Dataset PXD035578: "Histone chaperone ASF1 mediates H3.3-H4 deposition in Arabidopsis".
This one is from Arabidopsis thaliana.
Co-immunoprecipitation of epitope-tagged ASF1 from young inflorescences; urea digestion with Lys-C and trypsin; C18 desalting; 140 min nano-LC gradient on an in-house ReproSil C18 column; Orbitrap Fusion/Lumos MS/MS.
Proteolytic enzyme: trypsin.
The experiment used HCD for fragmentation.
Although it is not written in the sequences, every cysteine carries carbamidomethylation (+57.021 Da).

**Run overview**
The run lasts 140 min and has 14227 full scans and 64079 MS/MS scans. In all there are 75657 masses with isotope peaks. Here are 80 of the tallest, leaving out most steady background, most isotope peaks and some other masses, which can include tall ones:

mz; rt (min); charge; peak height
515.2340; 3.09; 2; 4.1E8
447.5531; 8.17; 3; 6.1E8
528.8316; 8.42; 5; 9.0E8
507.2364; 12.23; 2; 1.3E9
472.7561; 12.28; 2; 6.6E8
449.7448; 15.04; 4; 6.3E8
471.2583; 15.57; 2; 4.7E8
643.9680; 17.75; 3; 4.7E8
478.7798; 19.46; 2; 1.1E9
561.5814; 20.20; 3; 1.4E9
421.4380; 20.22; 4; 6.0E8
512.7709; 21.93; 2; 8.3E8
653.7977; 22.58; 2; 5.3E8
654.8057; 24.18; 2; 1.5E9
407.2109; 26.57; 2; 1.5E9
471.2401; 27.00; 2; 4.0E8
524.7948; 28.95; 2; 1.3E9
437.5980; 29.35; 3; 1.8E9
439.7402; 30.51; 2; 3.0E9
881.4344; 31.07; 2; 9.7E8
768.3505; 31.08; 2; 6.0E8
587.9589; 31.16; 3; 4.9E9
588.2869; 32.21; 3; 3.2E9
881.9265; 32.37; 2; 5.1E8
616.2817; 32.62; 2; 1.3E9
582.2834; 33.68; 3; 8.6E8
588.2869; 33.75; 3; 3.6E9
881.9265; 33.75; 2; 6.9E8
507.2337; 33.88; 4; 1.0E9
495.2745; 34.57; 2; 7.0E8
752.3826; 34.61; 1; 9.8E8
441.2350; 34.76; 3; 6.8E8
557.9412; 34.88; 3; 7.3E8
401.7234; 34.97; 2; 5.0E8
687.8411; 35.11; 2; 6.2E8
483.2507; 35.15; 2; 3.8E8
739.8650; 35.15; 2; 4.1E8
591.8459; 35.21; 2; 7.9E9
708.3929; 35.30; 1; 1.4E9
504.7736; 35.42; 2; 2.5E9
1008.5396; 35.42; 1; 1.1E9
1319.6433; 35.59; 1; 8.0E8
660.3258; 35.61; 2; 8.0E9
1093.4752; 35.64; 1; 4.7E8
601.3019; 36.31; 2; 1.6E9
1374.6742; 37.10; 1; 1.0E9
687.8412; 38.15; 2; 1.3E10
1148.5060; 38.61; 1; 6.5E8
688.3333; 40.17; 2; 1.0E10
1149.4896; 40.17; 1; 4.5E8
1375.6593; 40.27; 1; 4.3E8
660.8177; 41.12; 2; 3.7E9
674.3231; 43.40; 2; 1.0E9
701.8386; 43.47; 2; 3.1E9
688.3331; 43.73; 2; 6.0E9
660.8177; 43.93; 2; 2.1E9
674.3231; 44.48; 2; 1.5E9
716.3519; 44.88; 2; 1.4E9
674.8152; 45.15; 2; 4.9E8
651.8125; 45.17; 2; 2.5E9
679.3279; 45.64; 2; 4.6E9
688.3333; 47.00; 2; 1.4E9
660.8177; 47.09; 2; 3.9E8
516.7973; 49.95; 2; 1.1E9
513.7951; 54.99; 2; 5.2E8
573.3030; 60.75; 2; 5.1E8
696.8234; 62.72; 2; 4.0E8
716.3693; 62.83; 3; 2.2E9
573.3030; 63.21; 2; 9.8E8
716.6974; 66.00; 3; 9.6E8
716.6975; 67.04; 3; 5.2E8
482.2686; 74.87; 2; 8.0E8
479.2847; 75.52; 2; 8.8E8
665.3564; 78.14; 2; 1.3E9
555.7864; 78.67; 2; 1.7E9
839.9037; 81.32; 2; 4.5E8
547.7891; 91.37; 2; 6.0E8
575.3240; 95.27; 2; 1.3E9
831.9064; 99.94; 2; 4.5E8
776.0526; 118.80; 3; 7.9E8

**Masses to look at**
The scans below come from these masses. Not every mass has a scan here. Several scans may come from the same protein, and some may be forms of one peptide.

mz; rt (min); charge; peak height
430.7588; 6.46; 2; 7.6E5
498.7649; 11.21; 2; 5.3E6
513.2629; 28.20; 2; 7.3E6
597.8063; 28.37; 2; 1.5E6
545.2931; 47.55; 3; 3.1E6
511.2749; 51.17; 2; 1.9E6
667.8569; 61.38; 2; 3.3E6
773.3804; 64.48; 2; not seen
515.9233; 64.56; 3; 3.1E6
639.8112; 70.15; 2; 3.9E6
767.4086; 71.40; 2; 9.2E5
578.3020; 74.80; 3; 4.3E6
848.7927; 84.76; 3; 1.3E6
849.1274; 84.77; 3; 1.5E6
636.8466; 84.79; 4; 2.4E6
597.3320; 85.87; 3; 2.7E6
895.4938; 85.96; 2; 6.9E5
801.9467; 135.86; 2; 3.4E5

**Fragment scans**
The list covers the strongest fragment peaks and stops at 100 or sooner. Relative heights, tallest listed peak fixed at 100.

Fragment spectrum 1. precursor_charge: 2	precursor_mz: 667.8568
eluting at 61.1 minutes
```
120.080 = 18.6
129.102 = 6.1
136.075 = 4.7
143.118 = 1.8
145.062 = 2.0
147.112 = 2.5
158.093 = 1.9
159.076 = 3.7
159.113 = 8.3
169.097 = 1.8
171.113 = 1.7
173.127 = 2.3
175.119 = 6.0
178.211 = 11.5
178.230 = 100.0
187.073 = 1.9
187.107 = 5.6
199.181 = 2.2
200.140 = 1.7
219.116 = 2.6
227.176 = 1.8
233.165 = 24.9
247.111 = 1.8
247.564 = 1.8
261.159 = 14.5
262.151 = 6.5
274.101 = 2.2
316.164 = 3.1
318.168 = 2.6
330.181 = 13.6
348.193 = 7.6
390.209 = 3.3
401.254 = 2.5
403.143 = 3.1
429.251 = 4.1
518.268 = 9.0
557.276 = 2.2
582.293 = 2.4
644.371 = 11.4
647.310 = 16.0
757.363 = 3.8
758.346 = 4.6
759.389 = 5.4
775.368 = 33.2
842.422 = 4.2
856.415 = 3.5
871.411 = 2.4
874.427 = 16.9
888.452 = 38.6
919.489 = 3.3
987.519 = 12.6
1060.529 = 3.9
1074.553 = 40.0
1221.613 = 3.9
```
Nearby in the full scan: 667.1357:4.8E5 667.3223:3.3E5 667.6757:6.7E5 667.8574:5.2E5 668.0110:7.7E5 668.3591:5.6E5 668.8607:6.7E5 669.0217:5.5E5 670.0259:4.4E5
Annotated peaks: imm F at 120.080; y1-17 at 158.093; SV-28 internal at 159.113; SV-18 internal at 169.097; y1 at 175.119; SV internal at 187.107; a2 at 233.165; b2 at 261.159; y2 at 262.151; b3-18 at 330.181; b3 at 348.193; y3 at 390.209; b4-18 at 429.251; y4 at 518.268; y5 at 647.310; y6-18 at 757.363; y6-17 at 758.346; y6 at 775.368; y7 at 888.452; y8 at 987.519; y9 at 1074.553; y10 at 1221.613
Best hit: LFSVIQEQQSR [0.99]
Protein: Putative WD-repeat membrane protein (T1J1.5, Q9ZPH3)

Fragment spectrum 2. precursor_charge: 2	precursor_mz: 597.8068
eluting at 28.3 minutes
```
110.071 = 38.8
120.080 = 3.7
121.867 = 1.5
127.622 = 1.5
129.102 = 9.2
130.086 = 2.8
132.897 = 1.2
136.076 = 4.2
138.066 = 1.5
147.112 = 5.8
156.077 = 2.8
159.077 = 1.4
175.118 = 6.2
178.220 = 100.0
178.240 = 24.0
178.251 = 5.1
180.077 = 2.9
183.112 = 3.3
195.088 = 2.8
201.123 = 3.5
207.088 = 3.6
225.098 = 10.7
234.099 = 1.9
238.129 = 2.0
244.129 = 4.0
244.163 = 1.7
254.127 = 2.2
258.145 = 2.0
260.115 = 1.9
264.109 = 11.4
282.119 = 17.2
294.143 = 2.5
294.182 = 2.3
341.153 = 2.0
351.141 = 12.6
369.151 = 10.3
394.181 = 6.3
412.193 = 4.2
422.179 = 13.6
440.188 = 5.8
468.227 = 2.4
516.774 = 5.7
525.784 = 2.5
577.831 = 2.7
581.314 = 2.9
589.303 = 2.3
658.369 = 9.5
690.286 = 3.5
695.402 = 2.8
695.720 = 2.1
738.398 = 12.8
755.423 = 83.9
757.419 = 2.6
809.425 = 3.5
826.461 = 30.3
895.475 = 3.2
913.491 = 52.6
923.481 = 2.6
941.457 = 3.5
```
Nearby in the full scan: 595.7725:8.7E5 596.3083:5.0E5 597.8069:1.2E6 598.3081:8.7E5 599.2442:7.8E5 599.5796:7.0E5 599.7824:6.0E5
Annotated peaks: imm H at 110.071; SA internal at 159.077; y1 at 175.118; GH internal at 195.088; HS-18 internal at 207.088; HS internal at 225.098; a3 at 254.127; b3-18 at 264.109; b3 at 282.119; a4 at 341.153; b4-18 at 351.141; b4 at 369.151; a5 at 412.193; b5-18 at 422.179; b5 at 440.188; PPLC internal at 468.227; y9-18^2 at 516.774; y9^2 at 525.784; PPLCI internal at 581.314; y5 at 658.369; y6-17 at 738.398; y6 at 755.423; y7-17 at 809.425; y7 at 826.461; y8-18 at 895.475; y8 at 913.491
Best hit: SGHSAPPLCIR [0.99]
Protein: Putative WD-repeat membrane protein (T1J1.5, Q9ZPH3)

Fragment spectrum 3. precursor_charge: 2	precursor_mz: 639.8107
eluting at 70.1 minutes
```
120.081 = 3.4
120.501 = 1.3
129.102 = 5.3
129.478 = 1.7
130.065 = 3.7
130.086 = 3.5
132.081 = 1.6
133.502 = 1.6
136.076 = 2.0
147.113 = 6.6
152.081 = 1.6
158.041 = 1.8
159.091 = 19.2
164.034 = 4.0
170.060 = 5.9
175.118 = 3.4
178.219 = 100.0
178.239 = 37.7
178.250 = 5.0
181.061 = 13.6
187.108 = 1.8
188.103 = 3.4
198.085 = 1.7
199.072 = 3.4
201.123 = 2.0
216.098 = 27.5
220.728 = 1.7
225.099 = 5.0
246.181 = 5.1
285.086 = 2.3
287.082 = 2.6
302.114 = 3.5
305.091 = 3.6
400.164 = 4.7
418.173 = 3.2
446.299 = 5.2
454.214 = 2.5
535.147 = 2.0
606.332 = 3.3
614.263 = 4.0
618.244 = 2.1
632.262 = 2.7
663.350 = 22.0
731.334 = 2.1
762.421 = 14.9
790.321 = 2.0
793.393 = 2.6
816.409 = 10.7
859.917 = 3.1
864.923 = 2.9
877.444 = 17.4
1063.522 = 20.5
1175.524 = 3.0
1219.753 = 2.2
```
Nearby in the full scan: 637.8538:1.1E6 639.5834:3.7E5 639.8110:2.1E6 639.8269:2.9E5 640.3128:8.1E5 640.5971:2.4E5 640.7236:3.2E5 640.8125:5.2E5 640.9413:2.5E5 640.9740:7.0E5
Annotated peaks: y1-18 at 129.102; y1-17 at 130.086; y1 at 147.113; imm W at 159.091; a2 at 188.103; b2-18 at 198.085; b2-17 at 199.072; b2 at 216.098; y2 at 246.181; GCS-18 internal at 287.082; GCS internal at 305.091; GCSL internal at 418.173; y4 at 446.299; y5 at 606.332; y6 at 663.350; y7 at 762.421; y8 at 877.444; y9 at 1063.522
Best hit: SQWDVGCSLVK [0.99]
Protein: Putative WD-repeat membrane protein (T1J1.5, Q9ZPH3)

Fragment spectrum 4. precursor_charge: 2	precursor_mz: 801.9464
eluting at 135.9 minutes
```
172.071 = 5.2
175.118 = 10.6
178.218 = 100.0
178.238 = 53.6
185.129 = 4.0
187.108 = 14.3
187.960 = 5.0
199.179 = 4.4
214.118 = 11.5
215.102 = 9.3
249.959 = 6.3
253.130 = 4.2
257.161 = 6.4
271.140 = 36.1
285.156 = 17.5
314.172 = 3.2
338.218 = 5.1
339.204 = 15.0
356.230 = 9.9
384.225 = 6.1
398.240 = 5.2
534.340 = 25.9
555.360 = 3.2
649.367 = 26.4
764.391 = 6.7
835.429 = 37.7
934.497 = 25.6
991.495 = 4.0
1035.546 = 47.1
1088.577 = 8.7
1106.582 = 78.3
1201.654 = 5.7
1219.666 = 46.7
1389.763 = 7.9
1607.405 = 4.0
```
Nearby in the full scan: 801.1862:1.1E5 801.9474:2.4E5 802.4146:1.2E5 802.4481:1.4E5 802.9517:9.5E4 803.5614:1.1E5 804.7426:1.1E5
Annotated peaks: NG internal at 172.071; y1 at 175.118; LA internal at 185.129; b2 at 214.118; b3-18 at 253.130; b3 at 271.140; NGL internal at 285.156; a4 at 356.230; b4 at 384.225; NGLL internal at 398.240; y4 at 534.340; y5 at 649.367; y6 at 764.391; y7 at 835.429; y8 at 934.497; y9 at 1035.546; y10-18 at 1088.577; y10 at 1106.582; y11-18 at 1201.654; y11 at 1219.666; y13 at 1389.763
Best hit: VNGLLATVADDFVIR [0.99]
Protein: Putative WD-repeat membrane protein (T1J1.5, Q9ZPH3)

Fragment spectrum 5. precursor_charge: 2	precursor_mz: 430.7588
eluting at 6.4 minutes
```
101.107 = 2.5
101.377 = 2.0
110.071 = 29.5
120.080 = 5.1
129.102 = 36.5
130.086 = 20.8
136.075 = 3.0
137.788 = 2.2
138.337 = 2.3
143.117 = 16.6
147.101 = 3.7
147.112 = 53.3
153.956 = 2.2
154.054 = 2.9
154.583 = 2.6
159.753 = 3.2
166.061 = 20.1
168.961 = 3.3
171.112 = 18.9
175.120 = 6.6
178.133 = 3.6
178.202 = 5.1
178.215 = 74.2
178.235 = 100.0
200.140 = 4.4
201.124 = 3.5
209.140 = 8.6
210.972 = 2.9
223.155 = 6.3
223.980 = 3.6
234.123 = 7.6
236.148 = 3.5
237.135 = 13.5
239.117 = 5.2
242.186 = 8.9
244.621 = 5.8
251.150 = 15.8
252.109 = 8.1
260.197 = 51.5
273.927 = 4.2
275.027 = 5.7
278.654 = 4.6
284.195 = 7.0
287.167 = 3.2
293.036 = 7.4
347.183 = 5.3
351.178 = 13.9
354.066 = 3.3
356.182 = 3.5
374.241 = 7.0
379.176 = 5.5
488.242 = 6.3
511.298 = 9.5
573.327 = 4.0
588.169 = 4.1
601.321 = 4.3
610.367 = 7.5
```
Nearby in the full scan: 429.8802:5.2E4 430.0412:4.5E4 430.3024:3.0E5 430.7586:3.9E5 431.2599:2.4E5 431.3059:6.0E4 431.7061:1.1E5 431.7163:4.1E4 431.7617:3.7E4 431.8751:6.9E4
Annotated peaks: imm K at 101.107; imm H at 110.071; y1-18 at 129.102; y1-17 at 130.086; y1 at 147.112; a2 at 223.155; y2-18 at 242.186; b2 at 251.150; y2 at 260.197; VHN internal at 351.178; y3 at 374.241; y4 at 511.298; a5 at 573.327; b5 at 601.321; y5 at 610.367
Best hit: IHVHNIK [0.80]
Protein: Putative WD-repeat membrane protein (T1J1.5, Q9ZPH3), if the peptide is right

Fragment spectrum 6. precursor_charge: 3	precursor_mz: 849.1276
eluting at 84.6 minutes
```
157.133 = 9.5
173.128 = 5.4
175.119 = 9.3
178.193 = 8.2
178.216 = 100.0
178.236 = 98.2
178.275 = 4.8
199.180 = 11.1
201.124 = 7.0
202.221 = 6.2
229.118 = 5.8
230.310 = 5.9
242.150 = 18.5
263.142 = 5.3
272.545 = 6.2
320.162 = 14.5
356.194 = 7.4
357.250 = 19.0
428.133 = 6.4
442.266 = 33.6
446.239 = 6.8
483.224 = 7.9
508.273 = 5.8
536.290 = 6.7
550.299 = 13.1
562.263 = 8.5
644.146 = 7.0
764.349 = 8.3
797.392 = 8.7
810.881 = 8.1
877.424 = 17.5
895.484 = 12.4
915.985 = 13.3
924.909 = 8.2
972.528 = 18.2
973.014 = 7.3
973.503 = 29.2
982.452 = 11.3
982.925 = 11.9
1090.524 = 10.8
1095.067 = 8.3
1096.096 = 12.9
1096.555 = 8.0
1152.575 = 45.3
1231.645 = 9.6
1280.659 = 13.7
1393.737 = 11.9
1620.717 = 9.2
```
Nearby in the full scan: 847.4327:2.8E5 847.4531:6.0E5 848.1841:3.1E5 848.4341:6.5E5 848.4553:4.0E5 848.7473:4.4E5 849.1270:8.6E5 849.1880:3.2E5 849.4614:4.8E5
Annotated peaks: b2 at 242.150; b3 at 356.194; y3 at 357.250; y8 at 895.484; y10 at 1152.575; y11 at 1280.659; y12 at 1393.737
Best hit: LQNFVLGEHILKPCPENPTPIK with an M+1 precursor [0.90]
Protein: Putative WD-repeat membrane protein (T1J1.5, Q9ZPH3)

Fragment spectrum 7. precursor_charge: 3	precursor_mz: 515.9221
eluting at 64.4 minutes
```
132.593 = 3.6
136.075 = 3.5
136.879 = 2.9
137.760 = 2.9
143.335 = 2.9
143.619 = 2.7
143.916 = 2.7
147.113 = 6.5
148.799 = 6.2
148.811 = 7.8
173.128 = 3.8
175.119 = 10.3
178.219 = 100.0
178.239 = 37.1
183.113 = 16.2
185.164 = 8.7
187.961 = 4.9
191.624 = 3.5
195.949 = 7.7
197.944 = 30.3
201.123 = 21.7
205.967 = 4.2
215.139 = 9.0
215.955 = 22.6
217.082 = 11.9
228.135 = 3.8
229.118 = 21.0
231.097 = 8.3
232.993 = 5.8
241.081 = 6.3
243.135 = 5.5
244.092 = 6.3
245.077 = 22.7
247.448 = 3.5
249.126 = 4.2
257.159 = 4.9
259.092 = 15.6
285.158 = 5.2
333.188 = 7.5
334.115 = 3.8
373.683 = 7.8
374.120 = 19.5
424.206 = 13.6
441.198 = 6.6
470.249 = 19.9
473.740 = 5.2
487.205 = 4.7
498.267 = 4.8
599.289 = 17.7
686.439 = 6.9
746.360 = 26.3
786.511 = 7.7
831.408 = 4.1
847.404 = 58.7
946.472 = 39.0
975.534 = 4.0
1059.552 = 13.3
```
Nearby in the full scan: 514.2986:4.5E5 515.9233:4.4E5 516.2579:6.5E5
Annotated peaks: y1 at 175.119; a2 at 201.123; b2 at 229.118; y3 at 333.188; y6^2 at 373.683; DEE internal at 374.120; y7^2 at 424.206; y4 at 470.249; y8^2 at 473.740; b4 at 487.205; y5 at 599.289; y6 at 746.360; y7 at 847.404; y8 at 946.472; y9 at 1059.552
Best hit: LDEEIVTFEHASR [0.99]
Protein: Putative WD-repeat membrane protein (T1J1.5, Q9ZPH3)

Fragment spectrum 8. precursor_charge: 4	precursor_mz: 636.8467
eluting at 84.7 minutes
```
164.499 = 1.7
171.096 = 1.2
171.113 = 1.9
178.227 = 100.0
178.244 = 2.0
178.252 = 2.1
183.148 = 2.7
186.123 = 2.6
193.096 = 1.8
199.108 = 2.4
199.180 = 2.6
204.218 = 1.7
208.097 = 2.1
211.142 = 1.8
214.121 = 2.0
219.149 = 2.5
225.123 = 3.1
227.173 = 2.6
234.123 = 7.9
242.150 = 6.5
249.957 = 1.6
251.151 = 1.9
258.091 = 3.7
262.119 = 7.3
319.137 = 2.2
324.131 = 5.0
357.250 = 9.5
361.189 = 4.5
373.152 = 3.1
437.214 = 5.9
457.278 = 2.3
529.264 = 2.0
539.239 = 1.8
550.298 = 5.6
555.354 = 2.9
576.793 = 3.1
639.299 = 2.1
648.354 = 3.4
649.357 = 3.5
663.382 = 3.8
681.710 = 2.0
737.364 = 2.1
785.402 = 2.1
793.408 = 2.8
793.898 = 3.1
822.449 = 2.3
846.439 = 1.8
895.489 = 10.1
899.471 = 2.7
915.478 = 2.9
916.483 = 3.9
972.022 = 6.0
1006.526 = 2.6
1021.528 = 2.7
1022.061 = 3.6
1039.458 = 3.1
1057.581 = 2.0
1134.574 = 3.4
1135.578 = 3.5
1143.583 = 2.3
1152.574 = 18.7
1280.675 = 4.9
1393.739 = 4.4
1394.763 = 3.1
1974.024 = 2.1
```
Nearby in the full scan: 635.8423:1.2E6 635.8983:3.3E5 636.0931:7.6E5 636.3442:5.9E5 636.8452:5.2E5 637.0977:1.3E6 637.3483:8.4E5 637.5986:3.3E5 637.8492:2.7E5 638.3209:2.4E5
Annotated peaks: b2-17 at 225.123; b2 at 242.150; GEH internal at 324.131; y3 at 357.250; NFV internal at 361.189; LGEH internal at 437.214; y5 at 555.354; y10^2 at 576.793; y17^3 at 648.354; y14^2 at 822.449; y8 at 895.489; y16^2 at 915.478; y17^2 at 972.022; b9-17 at 1021.528; y20-17^2 at 1143.583; y10 at 1152.574; y11 at 1280.675; y12 at 1393.739
Best hit: LQNFVLGEHILKPCPENPTPIK [0.90]
Protein: Putative WD-repeat membrane protein (T1J1.5, Q9ZPH3)

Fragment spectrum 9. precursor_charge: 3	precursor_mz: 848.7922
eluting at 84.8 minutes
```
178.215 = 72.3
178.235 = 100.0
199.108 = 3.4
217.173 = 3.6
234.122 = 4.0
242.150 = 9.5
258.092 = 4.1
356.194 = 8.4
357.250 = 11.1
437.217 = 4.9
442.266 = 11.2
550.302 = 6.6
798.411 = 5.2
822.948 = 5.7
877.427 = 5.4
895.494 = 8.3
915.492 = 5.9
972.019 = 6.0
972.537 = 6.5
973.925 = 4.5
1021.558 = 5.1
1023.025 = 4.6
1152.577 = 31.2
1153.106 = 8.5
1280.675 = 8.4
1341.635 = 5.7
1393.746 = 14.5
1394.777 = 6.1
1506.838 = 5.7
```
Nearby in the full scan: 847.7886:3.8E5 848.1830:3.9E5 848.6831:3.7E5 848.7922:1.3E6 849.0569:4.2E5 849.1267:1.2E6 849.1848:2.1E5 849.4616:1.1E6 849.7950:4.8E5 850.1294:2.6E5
Same neutral mass as scan 8, at another charge and at about the same time. The peaks in common include that scan's b2, y3, y8, y10, y11, y12, y16^2 and y17^2.
Annotated peaks: b2 at 242.150; b3 at 356.194; y3 at 357.250; LGEH internal at 437.217; y8 at 895.494; y16^2 at 915.492; y17^2 at 972.019; y18^2 at 1021.558; y10 at 1152.577; y11 at 1280.675; y12 at 1393.746; y13 at 1506.838
Best hit: LQNFVLGEHILKPCPENPTPIK [0.99]
Protein: Putative WD-repeat membrane protein (T1J1.5, Q9ZPH3)

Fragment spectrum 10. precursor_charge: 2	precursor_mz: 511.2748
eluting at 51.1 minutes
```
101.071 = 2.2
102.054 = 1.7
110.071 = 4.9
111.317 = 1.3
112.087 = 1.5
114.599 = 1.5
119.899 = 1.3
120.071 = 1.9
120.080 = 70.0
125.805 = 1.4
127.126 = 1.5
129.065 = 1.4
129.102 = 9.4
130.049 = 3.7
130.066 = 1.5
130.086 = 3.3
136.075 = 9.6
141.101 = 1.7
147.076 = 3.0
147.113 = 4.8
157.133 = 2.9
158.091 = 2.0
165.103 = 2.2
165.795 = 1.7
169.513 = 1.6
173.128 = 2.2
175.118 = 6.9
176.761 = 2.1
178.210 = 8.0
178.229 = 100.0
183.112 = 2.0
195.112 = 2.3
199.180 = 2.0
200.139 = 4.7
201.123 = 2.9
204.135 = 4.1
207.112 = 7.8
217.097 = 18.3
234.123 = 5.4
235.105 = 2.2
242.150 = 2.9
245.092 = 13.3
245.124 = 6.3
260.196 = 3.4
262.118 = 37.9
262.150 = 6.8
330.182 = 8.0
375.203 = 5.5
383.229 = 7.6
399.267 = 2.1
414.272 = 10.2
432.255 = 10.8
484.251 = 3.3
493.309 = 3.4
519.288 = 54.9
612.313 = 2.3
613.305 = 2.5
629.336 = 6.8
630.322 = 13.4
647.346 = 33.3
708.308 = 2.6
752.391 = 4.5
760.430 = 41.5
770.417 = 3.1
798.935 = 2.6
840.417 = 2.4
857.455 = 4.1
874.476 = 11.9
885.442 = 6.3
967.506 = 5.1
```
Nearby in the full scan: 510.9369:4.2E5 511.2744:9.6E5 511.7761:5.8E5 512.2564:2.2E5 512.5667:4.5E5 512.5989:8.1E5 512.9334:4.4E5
Annotated peaks: imm Q at 101.071; imm R-17 at 112.087; imm F at 120.080; y1-17 at 158.091; IS-28 internal at 173.128; y1 at 175.118; IS-18 internal at 183.112; IS internal at 201.123; a2 at 234.123; LQ internal at 242.150; b2-17 at 245.092; y2-17 at 245.124; b2 at 262.118; y2 at 262.150; b3 at 375.203; y4 at 432.255; y5 at 519.288; y6-18 at 629.336; y6-17 at 630.322; y6 at 647.346; y7 at 760.430; y8-17 at 857.455; y8 at 874.476
Best hit: FNLQSGISR [0.99]
Protein: Putative WD-repeat membrane protein (T1J1.5, Q9ZPH3)

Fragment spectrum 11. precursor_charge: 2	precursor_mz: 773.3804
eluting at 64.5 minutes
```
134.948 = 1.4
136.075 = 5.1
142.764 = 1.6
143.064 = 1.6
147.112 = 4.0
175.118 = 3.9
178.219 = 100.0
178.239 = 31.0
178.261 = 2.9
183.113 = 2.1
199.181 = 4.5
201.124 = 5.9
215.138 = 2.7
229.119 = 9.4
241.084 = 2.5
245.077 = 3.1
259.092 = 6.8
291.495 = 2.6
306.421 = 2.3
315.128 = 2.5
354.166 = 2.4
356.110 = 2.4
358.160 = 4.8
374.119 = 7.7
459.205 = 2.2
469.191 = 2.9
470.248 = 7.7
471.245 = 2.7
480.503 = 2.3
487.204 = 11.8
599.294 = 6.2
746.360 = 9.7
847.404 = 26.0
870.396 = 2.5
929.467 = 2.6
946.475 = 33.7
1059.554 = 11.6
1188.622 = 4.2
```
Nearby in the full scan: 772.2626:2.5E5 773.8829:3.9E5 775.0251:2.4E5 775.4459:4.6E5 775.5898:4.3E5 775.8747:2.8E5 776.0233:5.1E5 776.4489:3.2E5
Same neutral mass as scan 7, in a different charge state and at about the same time. Shared peaks include scan 7's b4, y1, y4, y5, y6, y7, y8 and y9.
Annotated peaks: y1 at 175.118; a2 at 201.124; b2 at 229.119; EE-18 internal at 241.084; DE internal at 245.077; EE internal at 259.092; DEE-18 internal at 356.110; b3 at 358.160; DEE internal at 374.119; b4-18 at 469.191; y4 at 470.248; EEIV internal at 471.245; b4 at 487.204; y5 at 599.294; y6 at 746.360; y7 at 847.404; b8-18 at 929.467; y8 at 946.475; y9 at 1059.554; y10 at 1188.622
Best hit: LDEEIVTFEHASR [0.99]
Protein: Putative WD-repeat membrane protein (T1J1.5, Q9ZPH3)

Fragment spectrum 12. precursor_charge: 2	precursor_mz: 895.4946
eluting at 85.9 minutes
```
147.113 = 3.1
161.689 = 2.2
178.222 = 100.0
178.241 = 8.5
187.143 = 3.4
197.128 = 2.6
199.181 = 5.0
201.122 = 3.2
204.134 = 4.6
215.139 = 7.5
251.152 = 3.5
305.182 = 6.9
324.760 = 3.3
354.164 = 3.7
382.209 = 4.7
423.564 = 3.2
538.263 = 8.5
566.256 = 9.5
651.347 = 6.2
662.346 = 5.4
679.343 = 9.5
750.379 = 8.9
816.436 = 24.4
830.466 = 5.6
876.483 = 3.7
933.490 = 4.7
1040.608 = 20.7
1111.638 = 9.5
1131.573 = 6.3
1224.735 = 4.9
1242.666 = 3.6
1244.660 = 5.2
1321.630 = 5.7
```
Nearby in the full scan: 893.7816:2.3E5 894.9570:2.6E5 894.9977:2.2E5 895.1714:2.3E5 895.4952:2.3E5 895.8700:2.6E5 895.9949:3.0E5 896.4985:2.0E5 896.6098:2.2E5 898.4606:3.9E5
Annotated peaks: y1 at 147.113; y2 at 204.134; y3 at 305.182; PIGN internal at 382.209; a5 at 538.263; b5 at 566.256; a6 at 651.347; b6 at 679.343; b7 at 750.379; y8 at 830.466; y10 at 1040.608; y11 at 1111.638; b11 at 1131.573; y12 at 1224.735; b12 at 1244.660
Best hit: GIEEHLAPIGNLQLTGK [0.99]
Protein: Putative WD-repeat membrane protein (T1J1.5, Q9ZPH3)

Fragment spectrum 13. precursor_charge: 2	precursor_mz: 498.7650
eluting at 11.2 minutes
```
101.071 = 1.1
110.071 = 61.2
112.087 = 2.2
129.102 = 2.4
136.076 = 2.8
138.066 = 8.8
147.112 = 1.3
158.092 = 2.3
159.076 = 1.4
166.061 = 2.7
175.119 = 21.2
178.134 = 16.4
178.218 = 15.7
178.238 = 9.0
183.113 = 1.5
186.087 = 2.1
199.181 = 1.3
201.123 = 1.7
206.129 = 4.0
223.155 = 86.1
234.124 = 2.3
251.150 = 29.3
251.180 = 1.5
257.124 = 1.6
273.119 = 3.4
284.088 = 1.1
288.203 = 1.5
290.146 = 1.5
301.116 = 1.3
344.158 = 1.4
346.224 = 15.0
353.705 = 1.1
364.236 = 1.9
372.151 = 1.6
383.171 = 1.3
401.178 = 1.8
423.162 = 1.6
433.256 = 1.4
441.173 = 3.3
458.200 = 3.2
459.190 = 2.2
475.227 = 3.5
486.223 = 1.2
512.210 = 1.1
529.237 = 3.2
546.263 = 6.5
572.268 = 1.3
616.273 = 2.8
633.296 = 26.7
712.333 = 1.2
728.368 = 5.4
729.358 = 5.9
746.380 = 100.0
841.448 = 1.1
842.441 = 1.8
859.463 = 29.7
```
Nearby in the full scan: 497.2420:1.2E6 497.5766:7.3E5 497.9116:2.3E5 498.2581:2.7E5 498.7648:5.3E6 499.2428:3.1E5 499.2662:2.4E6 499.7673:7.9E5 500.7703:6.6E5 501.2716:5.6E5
Annotated peaks: imm Q at 101.071; imm H at 110.071; imm R-17 at 112.087; y1-17 at 158.092; SA internal at 159.076; y1 at 175.119; LS-18 internal at 183.113; GQ internal at 186.087; LS internal at 201.123; a2 at 223.155; b2 at 251.150; AGQ internal at 257.124; y2-17 at 273.119; y2 at 290.146; GQD internal at 301.116; SAGQ internal at 344.158; b3-18 at 346.224; b3 at 364.236; AGQD internal at 372.151; y3-17 at 401.178; b4-18 at 433.256; y4-17 at 458.200; y4 at 475.227; y5-17 at 529.237; y5 at 546.263; y6-17 at 616.273; y6 at 633.296; y7-18 at 728.368; y7-17 at 729.358; y7 at 746.380; y8-18 at 841.448; y8-17 at 842.441; y8 at 859.463
Best hit: HILSAGQDR [0.99]
Protein: Putative WD-repeat membrane protein (T1J1.5, Q9ZPH3)

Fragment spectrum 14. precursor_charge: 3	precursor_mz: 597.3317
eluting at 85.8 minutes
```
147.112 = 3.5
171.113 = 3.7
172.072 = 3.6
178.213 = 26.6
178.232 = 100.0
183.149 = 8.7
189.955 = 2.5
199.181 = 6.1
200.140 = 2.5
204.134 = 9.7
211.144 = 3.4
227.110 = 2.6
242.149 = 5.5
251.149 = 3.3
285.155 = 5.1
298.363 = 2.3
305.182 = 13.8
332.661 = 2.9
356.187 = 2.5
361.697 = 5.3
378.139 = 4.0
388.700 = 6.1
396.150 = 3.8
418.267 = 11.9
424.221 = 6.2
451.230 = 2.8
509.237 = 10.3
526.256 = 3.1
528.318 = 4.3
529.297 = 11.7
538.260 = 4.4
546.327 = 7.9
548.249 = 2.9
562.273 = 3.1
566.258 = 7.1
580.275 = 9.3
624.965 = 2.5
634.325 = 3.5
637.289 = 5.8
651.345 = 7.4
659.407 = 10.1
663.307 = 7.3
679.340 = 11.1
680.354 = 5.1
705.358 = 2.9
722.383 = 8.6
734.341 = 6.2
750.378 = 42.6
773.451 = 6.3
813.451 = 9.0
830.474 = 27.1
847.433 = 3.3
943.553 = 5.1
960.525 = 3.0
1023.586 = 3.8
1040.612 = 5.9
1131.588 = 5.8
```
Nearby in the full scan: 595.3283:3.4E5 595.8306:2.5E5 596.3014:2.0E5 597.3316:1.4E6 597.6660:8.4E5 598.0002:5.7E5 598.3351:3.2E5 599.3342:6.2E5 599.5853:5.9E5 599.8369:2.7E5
Same neutral mass as scan 12, in a different charge state and at about the same time. The peaks in common include scan 12's b6, b7, b11, y1, y2, y3, y8 and y10.
Annotated peaks: y1 at 147.112; b2 at 171.113; GN internal at 172.072; PI-28 internal at 183.149; y2 at 204.134; PI internal at 211.144; LQ internal at 242.149; HL internal at 251.149; IGN internal at 285.155; y3 at 305.182; EEH-18 internal at 378.139; EEH internal at 396.150; y4 at 418.267; b8^2 at 424.221; EHLA internal at 451.230; IEEH internal at 509.237; y5-18 at 528.318; y5-17 at 529.297; a5 at 538.260; y5 at 546.327; b5-18 at 548.249; b5 at 566.258; a6 at 651.345; y6 at 659.407; b6 at 679.340; a7 at 722.383; b7 at 750.378; y7 at 773.451; y8-17 at 813.451; y8 at 830.474; b8 at 847.433; y9 at 943.553; b9 at 960.525; y10-17 at 1023.586; y10 at 1040.612; b11 at 1131.588
Best hit: GIEEHLAPIGNLQLTGK [0.99]
Protein: Putative WD-repeat membrane protein (T1J1.5, Q9ZPH3)

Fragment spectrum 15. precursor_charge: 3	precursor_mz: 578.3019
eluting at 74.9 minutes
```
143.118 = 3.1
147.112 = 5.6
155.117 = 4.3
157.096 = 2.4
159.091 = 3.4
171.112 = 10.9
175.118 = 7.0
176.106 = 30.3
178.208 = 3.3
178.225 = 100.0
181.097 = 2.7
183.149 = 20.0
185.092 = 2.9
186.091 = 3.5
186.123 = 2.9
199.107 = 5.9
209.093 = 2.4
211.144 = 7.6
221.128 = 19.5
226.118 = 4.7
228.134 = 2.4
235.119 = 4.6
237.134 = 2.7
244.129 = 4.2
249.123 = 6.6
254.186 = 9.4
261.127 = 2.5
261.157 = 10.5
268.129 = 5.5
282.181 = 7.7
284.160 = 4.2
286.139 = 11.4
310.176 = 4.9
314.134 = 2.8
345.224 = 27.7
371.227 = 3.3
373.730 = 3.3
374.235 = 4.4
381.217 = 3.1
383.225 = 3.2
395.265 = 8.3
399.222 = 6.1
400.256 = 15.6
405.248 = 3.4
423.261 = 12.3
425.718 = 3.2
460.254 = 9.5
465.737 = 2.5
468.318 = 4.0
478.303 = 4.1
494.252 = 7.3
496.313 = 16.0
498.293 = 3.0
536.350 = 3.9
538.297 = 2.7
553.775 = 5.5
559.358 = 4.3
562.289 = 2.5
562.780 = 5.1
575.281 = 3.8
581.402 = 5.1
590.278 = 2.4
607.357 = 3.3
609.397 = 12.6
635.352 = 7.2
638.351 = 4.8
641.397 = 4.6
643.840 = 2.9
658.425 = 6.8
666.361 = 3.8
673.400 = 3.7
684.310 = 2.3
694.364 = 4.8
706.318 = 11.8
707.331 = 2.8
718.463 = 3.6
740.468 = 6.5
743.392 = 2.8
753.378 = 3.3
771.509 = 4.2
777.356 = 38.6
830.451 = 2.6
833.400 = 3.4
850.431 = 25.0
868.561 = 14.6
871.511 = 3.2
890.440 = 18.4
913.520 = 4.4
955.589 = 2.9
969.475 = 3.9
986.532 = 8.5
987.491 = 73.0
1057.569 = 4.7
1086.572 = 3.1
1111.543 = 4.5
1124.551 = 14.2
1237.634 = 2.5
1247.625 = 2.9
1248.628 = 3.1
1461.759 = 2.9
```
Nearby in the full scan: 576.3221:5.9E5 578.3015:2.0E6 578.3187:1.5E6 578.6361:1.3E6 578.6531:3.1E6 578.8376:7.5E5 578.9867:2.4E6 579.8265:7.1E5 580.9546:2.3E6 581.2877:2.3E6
Annotated peaks: y1 at 147.112; a2 at 221.128; y2-17 at 244.129; b2 at 249.123; y2 at 261.157; PTS-18 internal at 268.129; PTS internal at 286.139; PDT internal at 314.134; y3 at 374.235; PTSI internal at 399.222; y7^2 at 425.718; y8^2 at 494.252; PTSIV internal at 498.293; PDTYL internal at 590.278; PTSIVH internal at 635.352; y5 at 638.351; y11^2 at 643.840; y12^2 at 694.364; y6 at 753.378; y7-17 at 833.400; y7 at 850.431; y8-18 at 969.475; y8 at 987.491; y9 at 1086.572
Best hit: FTPTSIVHPDTYLNK [0.99]
Protein: Putative WD-repeat membrane protein (T1J1.5, Q9ZPH3)

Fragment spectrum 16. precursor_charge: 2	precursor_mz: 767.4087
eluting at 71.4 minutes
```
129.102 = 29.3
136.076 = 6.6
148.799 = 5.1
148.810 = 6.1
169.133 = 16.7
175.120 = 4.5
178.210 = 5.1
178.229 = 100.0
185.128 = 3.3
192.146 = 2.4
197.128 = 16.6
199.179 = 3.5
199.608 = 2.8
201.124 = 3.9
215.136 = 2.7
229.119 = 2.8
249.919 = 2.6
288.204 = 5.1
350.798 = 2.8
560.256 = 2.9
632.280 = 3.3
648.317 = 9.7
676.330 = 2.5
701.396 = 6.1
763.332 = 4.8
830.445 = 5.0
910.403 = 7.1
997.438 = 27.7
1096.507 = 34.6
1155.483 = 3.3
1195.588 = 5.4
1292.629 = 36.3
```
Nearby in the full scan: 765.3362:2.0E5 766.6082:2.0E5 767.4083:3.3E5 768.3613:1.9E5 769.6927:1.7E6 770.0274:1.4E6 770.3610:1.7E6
Annotated peaks: y1 at 175.120; y2 at 288.204; y5 at 648.317; y6 at 763.332; y7 at 910.403; y8 at 997.438; y9 at 1096.507; y10 at 1195.588; y11 at 1292.629
Best hit: LKPVVSFDCAEIR [0.99]
Protein: Putative WD-repeat membrane protein (T1J1.5, Q9ZPH3)

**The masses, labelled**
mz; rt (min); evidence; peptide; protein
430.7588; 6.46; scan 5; IHVHNIK (uncertain); T1J1.5, if the peptide is right
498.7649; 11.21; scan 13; HILSAGQDR; T1J1.5
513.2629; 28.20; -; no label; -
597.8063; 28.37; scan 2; SGHSAPPLCIR; T1J1.5
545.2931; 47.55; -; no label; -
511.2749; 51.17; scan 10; FNLQSGISR; T1J1.5
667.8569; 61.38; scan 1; LFSVIQEQQSR; T1J1.5
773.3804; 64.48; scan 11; LDEEIVTFEHASR; T1J1.5
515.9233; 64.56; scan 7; LDEEIVTFEHASR; T1J1.5
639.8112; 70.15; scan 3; SQWDVGCSLVK; T1J1.5
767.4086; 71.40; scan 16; LKPVVSFDCAEIR; T1J1.5
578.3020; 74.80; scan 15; FTPTSIVHPDTYLNK; T1J1.5
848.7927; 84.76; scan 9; LQNFVLGEHILKPCPENPTPIK; T1J1.5
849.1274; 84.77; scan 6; LQNFVLGEHILKPCPENPTPIK with an M+1 precursor; T1J1.5
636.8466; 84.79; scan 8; LQNFVLGEHILKPCPENPTPIK; T1J1.5
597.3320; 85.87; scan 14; GIEEHLAPIGNLQLTGK; T1J1.5
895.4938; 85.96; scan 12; GIEEHLAPIGNLQLTGK; T1J1.5
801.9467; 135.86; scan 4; VNGLLATVADDFVIR; T1J1.5

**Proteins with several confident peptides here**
- Scans 1, 2, 3, 4, 6, 7, 8, 9, 10, 11, 12, 13, 14, 15 and 16: 11 peptides of Putative WD-repeat membrane protein (T1J1.5, Q9ZPH3). These scans cover residues 129-160, 219-231, 318-328, 335-343, 347-357, 380-392, 414-435, 472-480, 531-541 and 547-561 of its 931 residues. Scan 5 may belong here too.